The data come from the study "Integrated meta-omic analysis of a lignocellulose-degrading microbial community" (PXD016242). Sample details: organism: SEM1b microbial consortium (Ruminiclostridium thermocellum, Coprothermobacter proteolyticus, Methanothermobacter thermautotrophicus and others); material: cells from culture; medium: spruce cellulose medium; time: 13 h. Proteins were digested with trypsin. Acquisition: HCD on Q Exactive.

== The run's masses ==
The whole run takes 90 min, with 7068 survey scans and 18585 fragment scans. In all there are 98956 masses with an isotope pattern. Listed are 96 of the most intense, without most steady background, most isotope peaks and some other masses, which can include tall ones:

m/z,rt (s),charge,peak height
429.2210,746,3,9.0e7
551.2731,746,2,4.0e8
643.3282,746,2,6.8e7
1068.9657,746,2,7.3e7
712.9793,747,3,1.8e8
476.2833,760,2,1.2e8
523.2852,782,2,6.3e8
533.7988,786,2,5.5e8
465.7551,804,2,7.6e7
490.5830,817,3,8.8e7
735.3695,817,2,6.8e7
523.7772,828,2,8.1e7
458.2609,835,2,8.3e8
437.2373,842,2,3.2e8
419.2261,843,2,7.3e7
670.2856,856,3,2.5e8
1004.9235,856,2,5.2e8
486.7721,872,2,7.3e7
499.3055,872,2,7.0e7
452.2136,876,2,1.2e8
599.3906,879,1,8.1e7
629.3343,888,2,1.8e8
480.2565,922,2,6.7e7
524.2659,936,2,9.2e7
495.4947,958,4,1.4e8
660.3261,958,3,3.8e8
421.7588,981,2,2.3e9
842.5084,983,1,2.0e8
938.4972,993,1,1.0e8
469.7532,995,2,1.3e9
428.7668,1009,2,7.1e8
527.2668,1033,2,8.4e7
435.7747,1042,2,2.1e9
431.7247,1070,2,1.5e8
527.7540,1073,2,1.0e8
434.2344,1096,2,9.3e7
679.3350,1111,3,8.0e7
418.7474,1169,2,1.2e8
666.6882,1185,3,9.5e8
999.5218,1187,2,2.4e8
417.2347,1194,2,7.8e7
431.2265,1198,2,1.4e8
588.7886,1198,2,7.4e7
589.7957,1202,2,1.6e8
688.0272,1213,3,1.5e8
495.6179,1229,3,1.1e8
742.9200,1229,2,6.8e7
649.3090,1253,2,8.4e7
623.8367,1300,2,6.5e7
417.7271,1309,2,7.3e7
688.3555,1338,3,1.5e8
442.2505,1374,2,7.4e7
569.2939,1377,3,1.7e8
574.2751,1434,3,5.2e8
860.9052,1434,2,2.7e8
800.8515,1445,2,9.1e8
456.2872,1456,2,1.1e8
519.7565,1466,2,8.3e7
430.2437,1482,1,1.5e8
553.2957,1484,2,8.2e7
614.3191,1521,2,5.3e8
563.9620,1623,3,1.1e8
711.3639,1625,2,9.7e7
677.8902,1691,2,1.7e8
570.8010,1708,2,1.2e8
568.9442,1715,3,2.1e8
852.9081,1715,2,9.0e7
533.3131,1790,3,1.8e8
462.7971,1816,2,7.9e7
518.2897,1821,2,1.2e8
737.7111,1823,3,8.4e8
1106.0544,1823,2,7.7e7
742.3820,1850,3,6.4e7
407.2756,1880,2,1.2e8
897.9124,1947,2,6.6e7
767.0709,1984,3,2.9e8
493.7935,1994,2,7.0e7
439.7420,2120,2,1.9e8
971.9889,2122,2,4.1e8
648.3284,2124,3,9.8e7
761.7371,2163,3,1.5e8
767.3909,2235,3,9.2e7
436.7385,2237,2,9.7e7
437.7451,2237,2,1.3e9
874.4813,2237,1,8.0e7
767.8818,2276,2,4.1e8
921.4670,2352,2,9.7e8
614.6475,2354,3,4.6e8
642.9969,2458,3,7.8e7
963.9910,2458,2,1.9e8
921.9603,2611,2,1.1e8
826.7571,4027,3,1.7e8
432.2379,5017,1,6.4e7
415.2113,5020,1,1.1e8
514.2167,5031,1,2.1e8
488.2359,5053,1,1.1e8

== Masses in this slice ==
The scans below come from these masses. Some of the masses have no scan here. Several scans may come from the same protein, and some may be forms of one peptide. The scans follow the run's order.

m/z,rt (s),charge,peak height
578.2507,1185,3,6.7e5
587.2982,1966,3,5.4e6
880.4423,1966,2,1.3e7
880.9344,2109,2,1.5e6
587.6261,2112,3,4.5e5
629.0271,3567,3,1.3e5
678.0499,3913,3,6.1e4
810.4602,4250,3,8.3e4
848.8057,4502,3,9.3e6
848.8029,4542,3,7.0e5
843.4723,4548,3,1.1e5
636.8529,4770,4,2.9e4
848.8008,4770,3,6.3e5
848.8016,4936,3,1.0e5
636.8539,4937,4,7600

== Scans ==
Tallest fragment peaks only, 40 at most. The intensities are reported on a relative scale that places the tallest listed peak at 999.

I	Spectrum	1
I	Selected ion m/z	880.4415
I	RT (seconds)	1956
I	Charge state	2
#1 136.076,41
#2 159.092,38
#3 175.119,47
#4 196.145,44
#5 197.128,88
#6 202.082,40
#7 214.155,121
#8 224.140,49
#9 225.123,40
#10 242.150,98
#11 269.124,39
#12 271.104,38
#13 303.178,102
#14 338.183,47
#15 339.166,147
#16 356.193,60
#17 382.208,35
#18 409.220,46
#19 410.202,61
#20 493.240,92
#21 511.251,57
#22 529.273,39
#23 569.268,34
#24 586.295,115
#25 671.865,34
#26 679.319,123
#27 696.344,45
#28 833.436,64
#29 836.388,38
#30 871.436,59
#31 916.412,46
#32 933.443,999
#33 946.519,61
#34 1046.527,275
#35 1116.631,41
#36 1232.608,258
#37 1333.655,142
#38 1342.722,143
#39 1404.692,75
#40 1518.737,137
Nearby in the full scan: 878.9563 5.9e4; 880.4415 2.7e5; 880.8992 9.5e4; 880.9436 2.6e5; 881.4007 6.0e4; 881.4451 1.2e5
Annotated peaks:
m/z 136.076: immonium Y
m/z 159.092: immonium W
m/z 175.119: y1
m/z 214.155: a2
m/z 224.140: b2-H2O
m/z 225.123: b2-NH3
m/z 242.150: b2
m/z 303.178: y2
m/z 338.183: b3-H2O
m/z 339.166: b3-NH3
m/z 356.193: b3
m/z 409.220: b4-H2O
m/z 410.202: b4-NH3
m/z 511.251: b5-NH3
m/z 529.273: y4
m/z 569.268: y5-NH3
m/z 586.295: y5
m/z 696.344: b6-H2O
m/z 836.388: y7
m/z 871.436: precursor-H2O^2
m/z 916.412: y8-NH3
m/z 933.443: y8
m/z 1046.527: y9
m/z 1232.608: y10
m/z 1333.655: y11
m/z 1404.692: y12
m/z 1518.737: y13
Assignment: QLNATWLPSYGPEQR
Estimated probability: 0.99
Source protein: Ketoisovalerate oxidoreductase subunit VorA (VOR) (2-oxoisovalerate oxidoreductase alpha chain) (2-oxoisovalerateferredoxin reductase subunit alpha) (COPRO5265_0787, B5Y8N7, Coprothermobacter proteolyticus)

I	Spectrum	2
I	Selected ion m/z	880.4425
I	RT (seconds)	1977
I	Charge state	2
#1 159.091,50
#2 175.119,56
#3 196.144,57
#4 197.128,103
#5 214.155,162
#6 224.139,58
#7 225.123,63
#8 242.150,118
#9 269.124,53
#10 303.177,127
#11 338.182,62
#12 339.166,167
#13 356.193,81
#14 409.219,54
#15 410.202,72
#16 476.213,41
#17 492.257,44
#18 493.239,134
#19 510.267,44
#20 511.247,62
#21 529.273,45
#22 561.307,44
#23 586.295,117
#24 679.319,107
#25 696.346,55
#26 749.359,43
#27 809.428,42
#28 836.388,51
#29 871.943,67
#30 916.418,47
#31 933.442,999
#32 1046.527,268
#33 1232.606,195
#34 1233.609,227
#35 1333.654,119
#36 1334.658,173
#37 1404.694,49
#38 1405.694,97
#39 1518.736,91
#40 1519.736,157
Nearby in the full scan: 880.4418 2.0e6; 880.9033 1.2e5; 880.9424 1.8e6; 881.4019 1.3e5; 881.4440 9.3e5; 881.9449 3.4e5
Same precursor as scan 1 and at about the same time. Recurring here: scan 1's y5, y7, y8, y9, y10, y11, y12 and y13.
Annotated peaks:
m/z 159.091: immonium W
m/z 175.119: y1
m/z 214.155: a2
m/z 224.139: b2-H2O
m/z 225.123: b2-NH3
m/z 242.150: b2
m/z 303.177: y2
m/z 338.182: b3-H2O
m/z 339.166: b3-NH3
m/z 356.193: b3
m/z 409.219: b4-H2O
m/z 410.202: b4-NH3
m/z 510.267: b5-H2O
m/z 511.247: b5-NH3
m/z 529.273: y4
m/z 586.295: y5
m/z 696.346: b6-H2O
m/z 749.359: y6
m/z 809.428: b7-H2O
m/z 836.388: y7
m/z 916.418: y8-NH3
m/z 933.442: y8
m/z 1046.527: y9
m/z 1232.606: y10
m/z 1233.609: y10+i
m/z 1333.654: y11
m/z 1334.658: y11+i
m/z 1404.694: y12
m/z 1518.736: y13
m/z 1519.736: y13+i
Assignment: QLNATWLPSYGPEQR
Estimated probability: 0.99
Source protein: Ketoisovalerate oxidoreductase subunit VorA (VOR) (2-oxoisovalerate oxidoreductase alpha chain) (2-oxoisovalerateferredoxin reductase subunit alpha) (COPRO5265_0787, B5Y8N7, Coprothermobacter proteolyticus)

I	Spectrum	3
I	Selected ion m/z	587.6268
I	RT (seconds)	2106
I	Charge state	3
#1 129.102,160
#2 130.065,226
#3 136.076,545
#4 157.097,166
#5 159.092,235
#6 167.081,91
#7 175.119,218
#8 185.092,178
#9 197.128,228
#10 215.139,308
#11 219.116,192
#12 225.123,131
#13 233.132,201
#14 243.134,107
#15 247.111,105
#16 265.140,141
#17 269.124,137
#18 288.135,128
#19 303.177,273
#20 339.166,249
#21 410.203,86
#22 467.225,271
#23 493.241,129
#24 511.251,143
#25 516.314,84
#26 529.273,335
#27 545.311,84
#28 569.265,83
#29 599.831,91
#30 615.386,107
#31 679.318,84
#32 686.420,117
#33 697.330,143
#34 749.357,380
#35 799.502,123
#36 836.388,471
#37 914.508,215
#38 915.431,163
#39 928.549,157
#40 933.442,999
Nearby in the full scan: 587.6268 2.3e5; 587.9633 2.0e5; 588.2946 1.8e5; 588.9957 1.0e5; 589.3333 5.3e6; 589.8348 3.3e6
Against scan 2, the neutral mass is about 0.99 Da heavier. Recurring here: scan 2's y1, y2, y4, y6, y7 and y8. Shifted by that mass: that scan's b2 to 243.134.
Annotated peaks:
m/z 136.076: immonium Y
m/z 157.097: internal-PS-CO
m/z 159.092: immonium W
m/z 167.081: internal-PS-H2O
m/z 175.119: y1
m/z 185.092: internal-PS
m/z 215.139: a2
m/z 225.123: b2-H2O
m/z 243.134: b2
m/z 265.140: y4^2
m/z 288.135: internal-TW
m/z 303.177: y2
m/z 339.166: b3-H2O
m/z 410.203: b4-H2O
m/z 467.225: y8^2
m/z 511.251: b5-H2O
m/z 529.273: y4
m/z 569.265: y5-NH3
m/z 697.330: b6-H2O
m/z 749.357: y6
m/z 836.388: y7
m/z 915.431: y8-H2O
m/z 933.442: y8
Assignment: Q[+0.9840]LNATWLPSYGPEQR
Estimated probability: 0.98
Source protein: Ketoisovalerate oxidoreductase subunit VorA (VOR) (2-oxoisovalerate oxidoreductase alpha chain) (2-oxoisovalerateferredoxin reductase subunit alpha) (COPRO5265_0787, B5Y8N7, Coprothermobacter proteolyticus)

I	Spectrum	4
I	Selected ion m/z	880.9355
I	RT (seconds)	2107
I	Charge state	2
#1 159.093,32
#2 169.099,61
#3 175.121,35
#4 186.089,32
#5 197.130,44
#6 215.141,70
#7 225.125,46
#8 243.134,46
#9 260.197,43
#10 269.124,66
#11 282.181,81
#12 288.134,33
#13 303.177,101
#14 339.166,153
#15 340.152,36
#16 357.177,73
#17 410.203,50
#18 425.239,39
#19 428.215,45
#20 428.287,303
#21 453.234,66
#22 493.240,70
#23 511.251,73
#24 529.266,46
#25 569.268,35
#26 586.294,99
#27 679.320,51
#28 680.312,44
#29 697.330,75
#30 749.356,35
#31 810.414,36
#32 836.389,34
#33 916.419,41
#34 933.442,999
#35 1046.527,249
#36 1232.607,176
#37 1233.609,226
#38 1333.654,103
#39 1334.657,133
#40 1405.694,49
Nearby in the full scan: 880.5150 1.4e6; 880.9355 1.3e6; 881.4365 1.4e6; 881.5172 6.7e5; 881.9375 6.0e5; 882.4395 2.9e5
Same neutral mass as scan 3, in a different charge state and at about the same time. The peaks in common include scan 3's b2, y1, y2, y6, y7 and y8.
Annotated peaks:
m/z 159.093: immonium W
m/z 175.121: y1
m/z 186.089: internal-NA
m/z 215.141: a2
m/z 225.125: b2-H2O
m/z 243.134: b2
m/z 288.134: internal-TW
m/z 303.177: y2
m/z 339.166: b3-H2O
m/z 340.152: b3-NH3
m/z 357.177: b3
m/z 410.203: b4-H2O
m/z 428.215: b4
m/z 511.251: b5-H2O
m/z 529.266: b5
m/z 569.268: y5-NH3
m/z 586.294: y5
m/z 697.330: b6-H2O
m/z 749.356: y6
m/z 810.414: b7-H2O
m/z 836.389: y7
m/z 916.419: y8-NH3
m/z 933.442: y8
m/z 1046.527: y9
m/z 1333.654: y11
m/z 1334.657: y11+i
Assignment: Q[+0.9840]LNATWLPSYGPEQR
Estimated probability: 0.99
Source protein: Ketoisovalerate oxidoreductase subunit VorA (VOR) (2-oxoisovalerate oxidoreductase alpha chain) (2-oxoisovalerateferredoxin reductase subunit alpha) (COPRO5265_0787, B5Y8N7, Coprothermobacter proteolyticus)

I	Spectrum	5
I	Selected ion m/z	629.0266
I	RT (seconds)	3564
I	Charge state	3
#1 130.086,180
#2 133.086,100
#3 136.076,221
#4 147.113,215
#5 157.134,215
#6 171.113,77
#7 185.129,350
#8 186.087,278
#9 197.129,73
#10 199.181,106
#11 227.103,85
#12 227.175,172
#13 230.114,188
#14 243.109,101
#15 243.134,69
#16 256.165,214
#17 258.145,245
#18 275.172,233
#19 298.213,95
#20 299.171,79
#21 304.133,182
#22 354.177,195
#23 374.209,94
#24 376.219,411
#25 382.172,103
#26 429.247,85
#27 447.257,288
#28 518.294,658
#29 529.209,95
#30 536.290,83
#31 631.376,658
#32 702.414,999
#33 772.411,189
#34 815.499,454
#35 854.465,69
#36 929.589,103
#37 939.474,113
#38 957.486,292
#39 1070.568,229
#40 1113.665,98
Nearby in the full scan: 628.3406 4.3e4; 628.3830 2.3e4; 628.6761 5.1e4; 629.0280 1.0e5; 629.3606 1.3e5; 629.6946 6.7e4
Annotated peaks:
m/z 130.086: y1-NH3
m/z 147.113: y1
m/z 157.134: internal-LA-CO
m/z 171.113: internal-LG
m/z 185.129: internal-LA
m/z 186.087: internal-GQ
m/z 199.181: internal-LL-CO
m/z 227.175: internal-LL
m/z 230.114: internal-TQ
m/z 243.109: b3
m/z 256.165: internal-ALA
m/z 258.145: y2-NH3
m/z 275.172: y2
m/z 298.213: internal-ILA
m/z 299.171: internal-LGQ
m/z 304.133: internal-GVM[+15.9949]
m/z 374.209: internal-M[+15.9949]LL
m/z 376.219: y3
m/z 382.172: b5-NH3
m/z 429.247: y4-H2O
m/z 447.257: y4
m/z 518.294: y5
m/z 529.209: b6-NH3
m/z 631.376: y6
m/z 702.414: y7
m/z 815.499: y8
m/z 939.474: b10-H2O
m/z 957.486: b10
m/z 1070.568: b11
m/z 1113.665: y11
Assignment: GGQGVM[+15.9949]LLGQILALAATQK
Estimated probability: 0.99
Source protein: Ketoisovalerate oxidoreductase subunit VorA (VOR) (2-oxoisovalerate oxidoreductase alpha chain) (2-oxoisovalerateferredoxin reductase subunit alpha) (COPRO5265_0787, B5Y8N7, Coprothermobacter proteolyticus)

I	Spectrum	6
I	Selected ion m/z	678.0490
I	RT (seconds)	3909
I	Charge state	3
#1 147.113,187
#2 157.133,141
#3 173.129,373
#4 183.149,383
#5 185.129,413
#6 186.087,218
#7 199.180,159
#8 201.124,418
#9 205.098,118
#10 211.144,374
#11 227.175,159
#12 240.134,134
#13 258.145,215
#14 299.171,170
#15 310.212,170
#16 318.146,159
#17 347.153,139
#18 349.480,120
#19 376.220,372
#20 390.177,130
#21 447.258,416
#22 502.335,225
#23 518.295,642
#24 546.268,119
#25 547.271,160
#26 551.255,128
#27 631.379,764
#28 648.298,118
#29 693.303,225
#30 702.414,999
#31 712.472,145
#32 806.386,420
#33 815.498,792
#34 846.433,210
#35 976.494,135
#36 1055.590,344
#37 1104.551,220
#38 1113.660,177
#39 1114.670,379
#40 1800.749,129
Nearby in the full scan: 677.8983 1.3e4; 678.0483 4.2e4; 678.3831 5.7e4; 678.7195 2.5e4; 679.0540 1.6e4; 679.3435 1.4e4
Against scan 5, the neutral mass is about 147.07 Da heavier. Recurring here: that scan's y1, y3, y4, y5, y6, y7, y8 and y11. Shifted by that mass: that scan's b3 to 390.177 (b4 here), b10 to 1104.551 (b11 here).
Annotated peaks:
m/z 147.113: y1
m/z 157.133: internal-LA-CO
m/z 185.129: internal-LA
m/z 186.087: internal-GQ
m/z 199.180: internal-LL-CO
m/z 205.098: b2
m/z 227.175: internal-LL
m/z 258.145: y2-NH3
m/z 299.171: internal-LGQ
m/z 376.220: y3
m/z 390.177: b4
m/z 447.258: y4
m/z 518.295: y5
m/z 546.268: b6
m/z 631.379: y6
m/z 693.303: b7
m/z 702.414: y7
m/z 806.386: b8
m/z 815.498: y8
m/z 976.494: b10
m/z 1104.551: b11
m/z 1113.660: y11
Assignment: FGGQGVM[+15.9949]LLGQILALAATQK
Estimated probability: 0.99
Source protein: Ketoisovalerate oxidoreductase subunit VorA (VOR) (2-oxoisovalerate oxidoreductase alpha chain) (2-oxoisovalerateferredoxin reductase subunit alpha) (COPRO5265_0787, B5Y8N7, Coprothermobacter proteolyticus)

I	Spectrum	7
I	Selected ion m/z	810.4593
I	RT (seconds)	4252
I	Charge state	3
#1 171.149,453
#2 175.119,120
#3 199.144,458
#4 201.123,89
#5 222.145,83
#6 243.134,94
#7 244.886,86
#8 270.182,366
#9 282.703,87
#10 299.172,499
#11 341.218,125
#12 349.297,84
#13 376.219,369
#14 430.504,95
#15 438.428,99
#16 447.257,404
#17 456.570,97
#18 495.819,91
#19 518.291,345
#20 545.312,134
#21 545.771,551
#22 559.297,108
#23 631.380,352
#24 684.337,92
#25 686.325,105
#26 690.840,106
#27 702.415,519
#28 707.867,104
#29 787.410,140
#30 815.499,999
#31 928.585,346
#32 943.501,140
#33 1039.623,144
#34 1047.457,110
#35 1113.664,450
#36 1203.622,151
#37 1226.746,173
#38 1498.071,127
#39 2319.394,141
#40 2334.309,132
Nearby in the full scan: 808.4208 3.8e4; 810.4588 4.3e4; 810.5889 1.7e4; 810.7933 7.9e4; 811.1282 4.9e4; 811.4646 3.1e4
Against scan 6, the neutral mass is about 397.23 Da heavier. The peaks in common include that scan's y3, y4, y5, y6, y7, y8 and y11. Shifted by that mass: that scan's b4 to 787.410 (b9 here), b6 to 943.501 (b11 here), b8 to 1203.622 (b13 here).
Annotated peaks:
m/z 171.149: a2
m/z 199.144: b2
m/z 270.182: b3
m/z 299.172: internal-LGQ
m/z 341.218: b4
m/z 376.219: y3
m/z 447.257: y4
m/z 518.291: y5
m/z 545.312: b6
m/z 631.380: y6
m/z 702.415: y7
m/z 787.410: b9
m/z 815.499: y8
m/z 928.585: y9
m/z 943.501: b11
m/z 1039.623: y10-NH3
m/z 1113.664: y11
m/z 1203.622: b13
m/z 1226.746: y12
Assignment: VVAAGFGGQGVM[+15.9949]LLGQILALAATQK
Estimated probability: 0.99
Source protein: Ketoisovalerate oxidoreductase subunit VorA (VOR) (2-oxoisovalerate oxidoreductase alpha chain) (2-oxoisovalerateferredoxin reductase subunit alpha) (COPRO5265_0787, B5Y8N7, Coprothermobacter proteolyticus)

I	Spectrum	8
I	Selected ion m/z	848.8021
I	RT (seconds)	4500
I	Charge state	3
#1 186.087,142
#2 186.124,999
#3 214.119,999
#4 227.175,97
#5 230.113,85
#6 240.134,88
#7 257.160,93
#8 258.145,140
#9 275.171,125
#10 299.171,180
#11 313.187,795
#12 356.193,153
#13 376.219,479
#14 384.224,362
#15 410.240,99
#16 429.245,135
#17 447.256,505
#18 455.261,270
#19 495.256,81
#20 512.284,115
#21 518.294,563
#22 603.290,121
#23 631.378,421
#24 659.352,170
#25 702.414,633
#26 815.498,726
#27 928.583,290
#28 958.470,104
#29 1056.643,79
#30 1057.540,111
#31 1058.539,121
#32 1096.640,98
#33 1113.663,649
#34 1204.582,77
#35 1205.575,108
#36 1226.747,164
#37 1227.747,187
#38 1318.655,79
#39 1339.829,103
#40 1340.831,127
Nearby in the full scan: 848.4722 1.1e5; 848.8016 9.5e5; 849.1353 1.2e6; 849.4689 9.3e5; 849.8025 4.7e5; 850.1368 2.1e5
Against scan 7, the neutral mass is about 115.03 Da heavier. The peaks in common include scan 7's y4, y5, y6, y7, y8, y9, y11 and y12. Shifted by that mass: scan 7's b13 to 1318.655 (b14 here).
Annotated peaks:
m/z 186.087: internal-GQ
m/z 186.124: a2
m/z 214.119: b2
m/z 227.175: internal-LL
m/z 230.113: internal-TQ
m/z 257.160: y2-H2O
m/z 258.145: y2-NH3
m/z 275.171: y2
m/z 299.171: internal-LGQ
m/z 313.187: b3
m/z 376.219: y3
m/z 384.224: b4
m/z 429.245: y4-H2O
m/z 447.256: y4
m/z 455.261: b5
m/z 495.256: b6-NH3
m/z 512.284: b6
m/z 518.294: y5
m/z 631.378: y6
m/z 659.352: b7
m/z 702.414: y7
m/z 815.498: y8
m/z 928.583: y9
m/z 1056.643: y10
m/z 1096.640: y11-NH3
m/z 1113.663: y11
m/z 1226.747: y12
m/z 1227.747: y12+i
m/z 1318.655: b14
m/z 1339.829: y13
m/z 1340.831: y13+i
Assignment: NVVAAGFGGQ[+0.9840]GVM[+15.9949]LLGQILALAATQK
Estimated probability: 0.55
Not ruled out: NVVAAGFGGQGVM[+15.9949]LLGQILALAATQK as its M+1 isotope [0.35]
The extra dalton could be deamidation or an isotope peak.
Source protein: Ketoisovalerate oxidoreductase subunit VorA (VOR) (2-oxoisovalerate oxidoreductase alpha chain) (2-oxoisovalerateferredoxin reductase subunit alpha) (COPRO5265_0787, B5Y8N7, Coprothermobacter proteolyticus)

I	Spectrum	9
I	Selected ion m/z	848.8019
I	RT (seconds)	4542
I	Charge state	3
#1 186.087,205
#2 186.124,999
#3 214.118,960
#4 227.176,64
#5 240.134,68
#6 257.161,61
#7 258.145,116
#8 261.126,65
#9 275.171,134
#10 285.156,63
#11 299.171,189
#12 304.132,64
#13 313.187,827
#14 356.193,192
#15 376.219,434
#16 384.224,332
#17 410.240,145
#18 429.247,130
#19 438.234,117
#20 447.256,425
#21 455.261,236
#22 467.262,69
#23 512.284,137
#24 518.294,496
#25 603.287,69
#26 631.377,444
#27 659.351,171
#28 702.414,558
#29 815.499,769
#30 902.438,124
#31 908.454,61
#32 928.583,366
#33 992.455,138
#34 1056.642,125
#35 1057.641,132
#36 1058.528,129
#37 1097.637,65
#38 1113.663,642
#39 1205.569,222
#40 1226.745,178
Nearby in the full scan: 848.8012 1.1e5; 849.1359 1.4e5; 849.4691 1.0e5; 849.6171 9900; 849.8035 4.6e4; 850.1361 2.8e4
Relative to scan 7, this peptide measures about 115.03 Da heavier. Shared peaks include scan 7's y4, y5, y6, y7, y8, y9, y11 and y12. Shifted by that mass: scan 7's b9 to 902.438 (b10 here), b11 to 1058.528 (b12 here).
Annotated peaks:
m/z 186.087: internal-GQ
m/z 186.124: a2
m/z 214.118: b2
m/z 227.176: internal-LL
m/z 257.161: y2-H2O
m/z 258.145: y2-NH3
m/z 261.126: internal-M[+15.9949]L
m/z 275.171: y2
m/z 299.171: internal-LGQ
m/z 304.132: internal-GVM[+15.9949]
m/z 313.187: b3
m/z 376.219: y3
m/z 384.224: b4
m/z 429.247: y4-H2O
m/z 438.234: b5-NH3
m/z 447.256: y4
m/z 455.261: b5
m/z 512.284: b6
m/z 518.294: y5
m/z 631.377: y6
m/z 659.351: b7
m/z 702.414: y7
m/z 815.499: y8
m/z 902.438: b10
m/z 928.583: y9
m/z 1056.642: y10
m/z 1057.641: y10+i
m/z 1058.528: b12
m/z 1113.663: y11
m/z 1205.569: b13
m/z 1226.745: y12
Assignment: NVVAAGFGGQ[+0.9840]GVM[+15.9949]LLGQILALAATQK
Estimated probability: 0.95
Source protein: Ketoisovalerate oxidoreductase subunit VorA (VOR) (2-oxoisovalerate oxidoreductase alpha chain) (2-oxoisovalerateferredoxin reductase subunit alpha) (COPRO5265_0787, B5Y8N7, Coprothermobacter proteolyticus)

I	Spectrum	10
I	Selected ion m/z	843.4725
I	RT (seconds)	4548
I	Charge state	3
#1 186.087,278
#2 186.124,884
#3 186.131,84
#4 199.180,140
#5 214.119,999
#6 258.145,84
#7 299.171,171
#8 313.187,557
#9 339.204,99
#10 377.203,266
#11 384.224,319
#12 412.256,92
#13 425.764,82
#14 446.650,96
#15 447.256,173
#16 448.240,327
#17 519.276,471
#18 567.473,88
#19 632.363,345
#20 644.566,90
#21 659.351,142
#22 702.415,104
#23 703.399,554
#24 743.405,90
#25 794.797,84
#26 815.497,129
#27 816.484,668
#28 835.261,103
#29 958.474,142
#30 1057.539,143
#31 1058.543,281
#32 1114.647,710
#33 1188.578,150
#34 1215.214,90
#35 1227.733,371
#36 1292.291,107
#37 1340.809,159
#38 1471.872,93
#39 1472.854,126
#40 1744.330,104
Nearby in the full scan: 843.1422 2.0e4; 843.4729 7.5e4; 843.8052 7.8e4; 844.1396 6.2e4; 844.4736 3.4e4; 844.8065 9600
Against scan 9, the neutral mass is about 15.99 Da lighter. Recurring here: scan 9's b2, b3, b4 and b7.
Annotated peaks:
m/z 186.087: internal-GQ
m/z 186.124: a2
m/z 214.119: b2
m/z 258.145: y2-H2O
m/z 299.171: internal-LGQ
m/z 313.187: b3
m/z 377.203: y3
m/z 384.224: b4
m/z 412.256: internal-LLGQ
m/z 448.240: y4
m/z 519.276: y5
m/z 632.363: y6
m/z 659.351: b7
m/z 703.399: y7
m/z 816.484: y8
m/z 958.474: b11
m/z 1057.539: b12
m/z 1114.647: y11
m/z 1188.578: b13
m/z 1227.733: y12
m/z 1340.809: y13
Assignment: NVVAAGFGGQGVMLLGQILALAATQ[+0.9840]K
Estimated probability: 0.98
Source protein: Ketoisovalerate oxidoreductase subunit VorA (VOR) (2-oxoisovalerate oxidoreductase alpha chain) (2-oxoisovalerateferredoxin reductase subunit alpha) (COPRO5265_0787, B5Y8N7, Coprothermobacter proteolyticus)

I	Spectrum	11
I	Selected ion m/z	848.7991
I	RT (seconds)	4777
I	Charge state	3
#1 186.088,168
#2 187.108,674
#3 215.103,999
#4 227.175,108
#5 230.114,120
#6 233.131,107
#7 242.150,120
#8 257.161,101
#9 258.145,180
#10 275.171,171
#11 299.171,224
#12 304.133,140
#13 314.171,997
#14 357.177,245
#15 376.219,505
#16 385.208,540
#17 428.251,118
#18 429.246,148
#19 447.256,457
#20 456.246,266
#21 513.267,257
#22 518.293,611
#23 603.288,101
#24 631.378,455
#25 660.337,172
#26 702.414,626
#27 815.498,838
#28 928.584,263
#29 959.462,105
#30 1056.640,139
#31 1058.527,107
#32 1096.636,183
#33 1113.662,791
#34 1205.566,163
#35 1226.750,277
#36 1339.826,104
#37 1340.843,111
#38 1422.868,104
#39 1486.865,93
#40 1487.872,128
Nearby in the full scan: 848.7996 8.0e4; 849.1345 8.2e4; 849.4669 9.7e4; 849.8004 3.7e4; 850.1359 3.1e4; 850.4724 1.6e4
Same precursor as scan 9, but 4 min later. A modification may sit on another residue here, which would move the fragments between the two sites. The peaks in common include that scan's y5, y6, y7, y8, y9, y10, y11 and y12.
Annotated peaks:
m/z 186.088: internal-GQ
m/z 187.108: a2
m/z 215.103: b2
m/z 227.175: internal-LL
m/z 230.114: internal-TQ
m/z 242.150: internal-QI
m/z 257.161: y2-H2O
m/z 258.145: y2-NH3
m/z 275.171: y2
m/z 299.171: internal-LGQ
m/z 304.133: internal-GVM[+15.9949]
m/z 314.171: b3
m/z 376.219: y3
m/z 385.208: b4
m/z 428.251: a5
m/z 429.246: y4-H2O
m/z 447.256: y4
m/z 456.246: b5
m/z 513.267: b6
m/z 518.293: y5
m/z 631.378: y6
m/z 660.337: b7
m/z 702.414: y7
m/z 815.498: y8
m/z 928.584: y9
m/z 959.462: b11
m/z 1056.640: y10
m/z 1058.527: b12
m/z 1096.636: y11-NH3
m/z 1113.662: y11
m/z 1205.566: b13
m/z 1226.750: y12
m/z 1339.826: y13
m/z 1422.868: y14-CH4SO
m/z 1486.865: y14
m/z 1487.872: y14+i
Assignment: N[+0.9840]VVAAGFGGQGVM[+15.9949]LLGQILALAATQK
Estimated probability: 0.98
Source protein: Ketoisovalerate oxidoreductase subunit VorA (VOR) (2-oxoisovalerate oxidoreductase alpha chain) (2-oxoisovalerateferredoxin reductase subunit alpha) (COPRO5265_0787, B5Y8N7, Coprothermobacter proteolyticus)

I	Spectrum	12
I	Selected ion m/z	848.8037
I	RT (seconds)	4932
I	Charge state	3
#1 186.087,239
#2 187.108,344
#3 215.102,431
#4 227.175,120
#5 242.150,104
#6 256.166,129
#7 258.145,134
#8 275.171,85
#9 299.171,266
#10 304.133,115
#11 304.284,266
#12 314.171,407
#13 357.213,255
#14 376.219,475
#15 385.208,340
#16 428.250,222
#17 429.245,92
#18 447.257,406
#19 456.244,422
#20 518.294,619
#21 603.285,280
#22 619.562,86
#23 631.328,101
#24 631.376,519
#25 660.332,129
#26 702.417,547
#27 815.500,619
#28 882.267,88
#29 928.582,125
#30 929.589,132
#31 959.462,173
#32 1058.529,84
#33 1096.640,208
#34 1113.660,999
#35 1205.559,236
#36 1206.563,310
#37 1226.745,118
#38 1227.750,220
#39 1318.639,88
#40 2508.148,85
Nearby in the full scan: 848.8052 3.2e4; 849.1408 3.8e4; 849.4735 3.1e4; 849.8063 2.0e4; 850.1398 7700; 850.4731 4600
The same precursor as scan 9, but 7 min later. A modification may sit on another residue here, which would move the fragments between the two sites. The peaks in common include that scan's y4, y5, y6, y7, y8, y9, y11 and y12.
Annotated peaks:
m/z 186.087: internal-GQ
m/z 187.108: a2
m/z 215.102: b2
m/z 227.175: internal-LL
m/z 242.150: internal-QI
m/z 256.166: internal-ALA
m/z 258.145: y2-NH3
m/z 275.171: y2
m/z 299.171: internal-LGQ
m/z 304.133: internal-GVM[+15.9949]
m/z 314.171: b3
m/z 357.213: a4
m/z 376.219: y3
m/z 385.208: b4
m/z 428.250: a5
m/z 429.245: y4-H2O
m/z 447.257: y4
m/z 456.244: b5
m/z 518.294: y5
m/z 631.376: y6
m/z 660.332: b7
m/z 702.417: y7
m/z 815.500: y8
m/z 928.582: y9
m/z 929.589: y9+i
m/z 959.462: b11
m/z 1058.529: b12
m/z 1096.640: y11-NH3
m/z 1113.660: y11
m/z 1205.559: b13
m/z 1206.563: b13+i
m/z 1226.745: y12
m/z 1318.639: b14
Assignment: N[+0.9840]VVAAGFGGQGVM[+15.9949]LLGQILALAATQK
Estimated probability: 0.98
Source protein: Ketoisovalerate oxidoreductase subunit VorA (VOR) (2-oxoisovalerate oxidoreductase alpha chain) (2-oxoisovalerateferredoxin reductase subunit alpha) (COPRO5265_0787, B5Y8N7, Coprothermobacter proteolyticus)

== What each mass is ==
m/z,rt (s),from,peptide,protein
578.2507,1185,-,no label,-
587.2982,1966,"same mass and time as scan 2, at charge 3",QLNATWLPSYGPEQR,Ketoisovalerate oxidoreductase subunit VorA (VOR) (2-oxoisovalerate oxidoreductase alpha chain) (2-oxoisovalerateferredoxin reductase subunit alpha) (B5Y8N7)
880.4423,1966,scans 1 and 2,QLNATWLPSYGPEQR,Ketoisovalerate oxidoreductase subunit VorA (VOR) (2-oxoisovalerate oxidoreductase alpha chain) (2-oxoisovalerateferredoxin reductase subunit alpha) (B5Y8N7)
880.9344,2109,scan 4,Q[+0.9840]LNATWLPSYGPEQR,Ketoisovalerate oxidoreductase subunit VorA (VOR) (2-oxoisovalerate oxidoreductase alpha chain) (2-oxoisovalerateferredoxin reductase subunit alpha) (B5Y8N7)
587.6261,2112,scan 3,Q[+0.9840]LNATWLPSYGPEQR,Ketoisovalerate oxidoreductase subunit VorA (VOR) (2-oxoisovalerate oxidoreductase alpha chain) (2-oxoisovalerateferredoxin reductase subunit alpha) (B5Y8N7)
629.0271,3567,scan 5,GGQGVM[+15.9949]LLGQILALAATQK,Ketoisovalerate oxidoreductase subunit VorA (VOR) (2-oxoisovalerate oxidoreductase alpha chain) (2-oxoisovalerateferredoxin reductase subunit alpha) (B5Y8N7)
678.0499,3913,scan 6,FGGQGVM[+15.9949]LLGQILALAATQK,Ketoisovalerate oxidoreductase subunit VorA (VOR) (2-oxoisovalerate oxidoreductase alpha chain) (2-oxoisovalerateferredoxin reductase subunit alpha) (B5Y8N7)
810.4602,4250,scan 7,VVAAGFGGQGVM[+15.9949]LLGQILALAATQK,Ketoisovalerate oxidoreductase subunit VorA (VOR) (2-oxoisovalerate oxidoreductase alpha chain) (2-oxoisovalerateferredoxin reductase subunit alpha) (B5Y8N7)
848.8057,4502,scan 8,NVVAAGFGGQ[+0.9840]GVM[+15.9949]LLGQILALAATQK (uncertain),Ketoisovalerate oxidoreductase subunit VorA (VOR) (2-oxoisovalerate oxidoreductase alpha chain) (2-oxoisovalerateferredoxin reductase subunit alpha) (B5Y8N7)
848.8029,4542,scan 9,NVVAAGFGGQ[+0.9840]GVM[+15.9949]LLGQILALAATQK,Ketoisovalerate oxidoreductase subunit VorA (VOR) (2-oxoisovalerate oxidoreductase alpha chain) (2-oxoisovalerateferredoxin reductase subunit alpha) (B5Y8N7)
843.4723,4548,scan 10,NVVAAGFGGQGVMLLGQILALAATQ[+0.9840]K,Ketoisovalerate oxidoreductase subunit VorA (VOR) (2-oxoisovalerate oxidoreductase alpha chain) (2-oxoisovalerateferredoxin reductase subunit alpha) (B5Y8N7)
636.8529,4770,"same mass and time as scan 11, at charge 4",N[+0.9840]VVAAGFGGQGVM[+15.9949]LLGQILALAATQK,Ketoisovalerate oxidoreductase subunit VorA (VOR) (2-oxoisovalerate oxidoreductase alpha chain) (2-oxoisovalerateferredoxin reductase subunit alpha) (B5Y8N7)
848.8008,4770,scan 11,N[+0.9840]VVAAGFGGQGVM[+15.9949]LLGQILALAATQK,Ketoisovalerate oxidoreductase subunit VorA (VOR) (2-oxoisovalerate oxidoreductase alpha chain) (2-oxoisovalerateferredoxin reductase subunit alpha) (B5Y8N7)
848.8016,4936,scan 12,N[+0.9840]VVAAGFGGQGVM[+15.9949]LLGQILALAATQK,Ketoisovalerate oxidoreductase subunit VorA (VOR) (2-oxoisovalerate oxidoreductase alpha chain) (2-oxoisovalerateferredoxin reductase subunit alpha) (B5Y8N7)
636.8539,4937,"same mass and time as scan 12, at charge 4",N[+0.9840]VVAAGFGGQGVM[+15.9949]LLGQILALAATQK,Ketoisovalerate oxidoreductase subunit VorA (VOR) (2-oxoisovalerate oxidoreductase alpha chain) (2-oxoisovalerateferredoxin reductase subunit alpha) (B5Y8N7)

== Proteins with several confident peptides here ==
- Scans 1, 2, 3, 4, 5, 6, 7, 8, 9, 10, 11 and 12: 5 peptides of Ketoisovalerate oxidoreductase subunit VorA (VOR) (2-oxoisovalerate oxidoreductase alpha chain) (2-oxoisovalerateferredoxin reductase subunit alpha) (COPRO5265_0787, B5Y8N7, Coprothermobacter proteolyticus). These scans cover residues 4-44 of its 182 residues.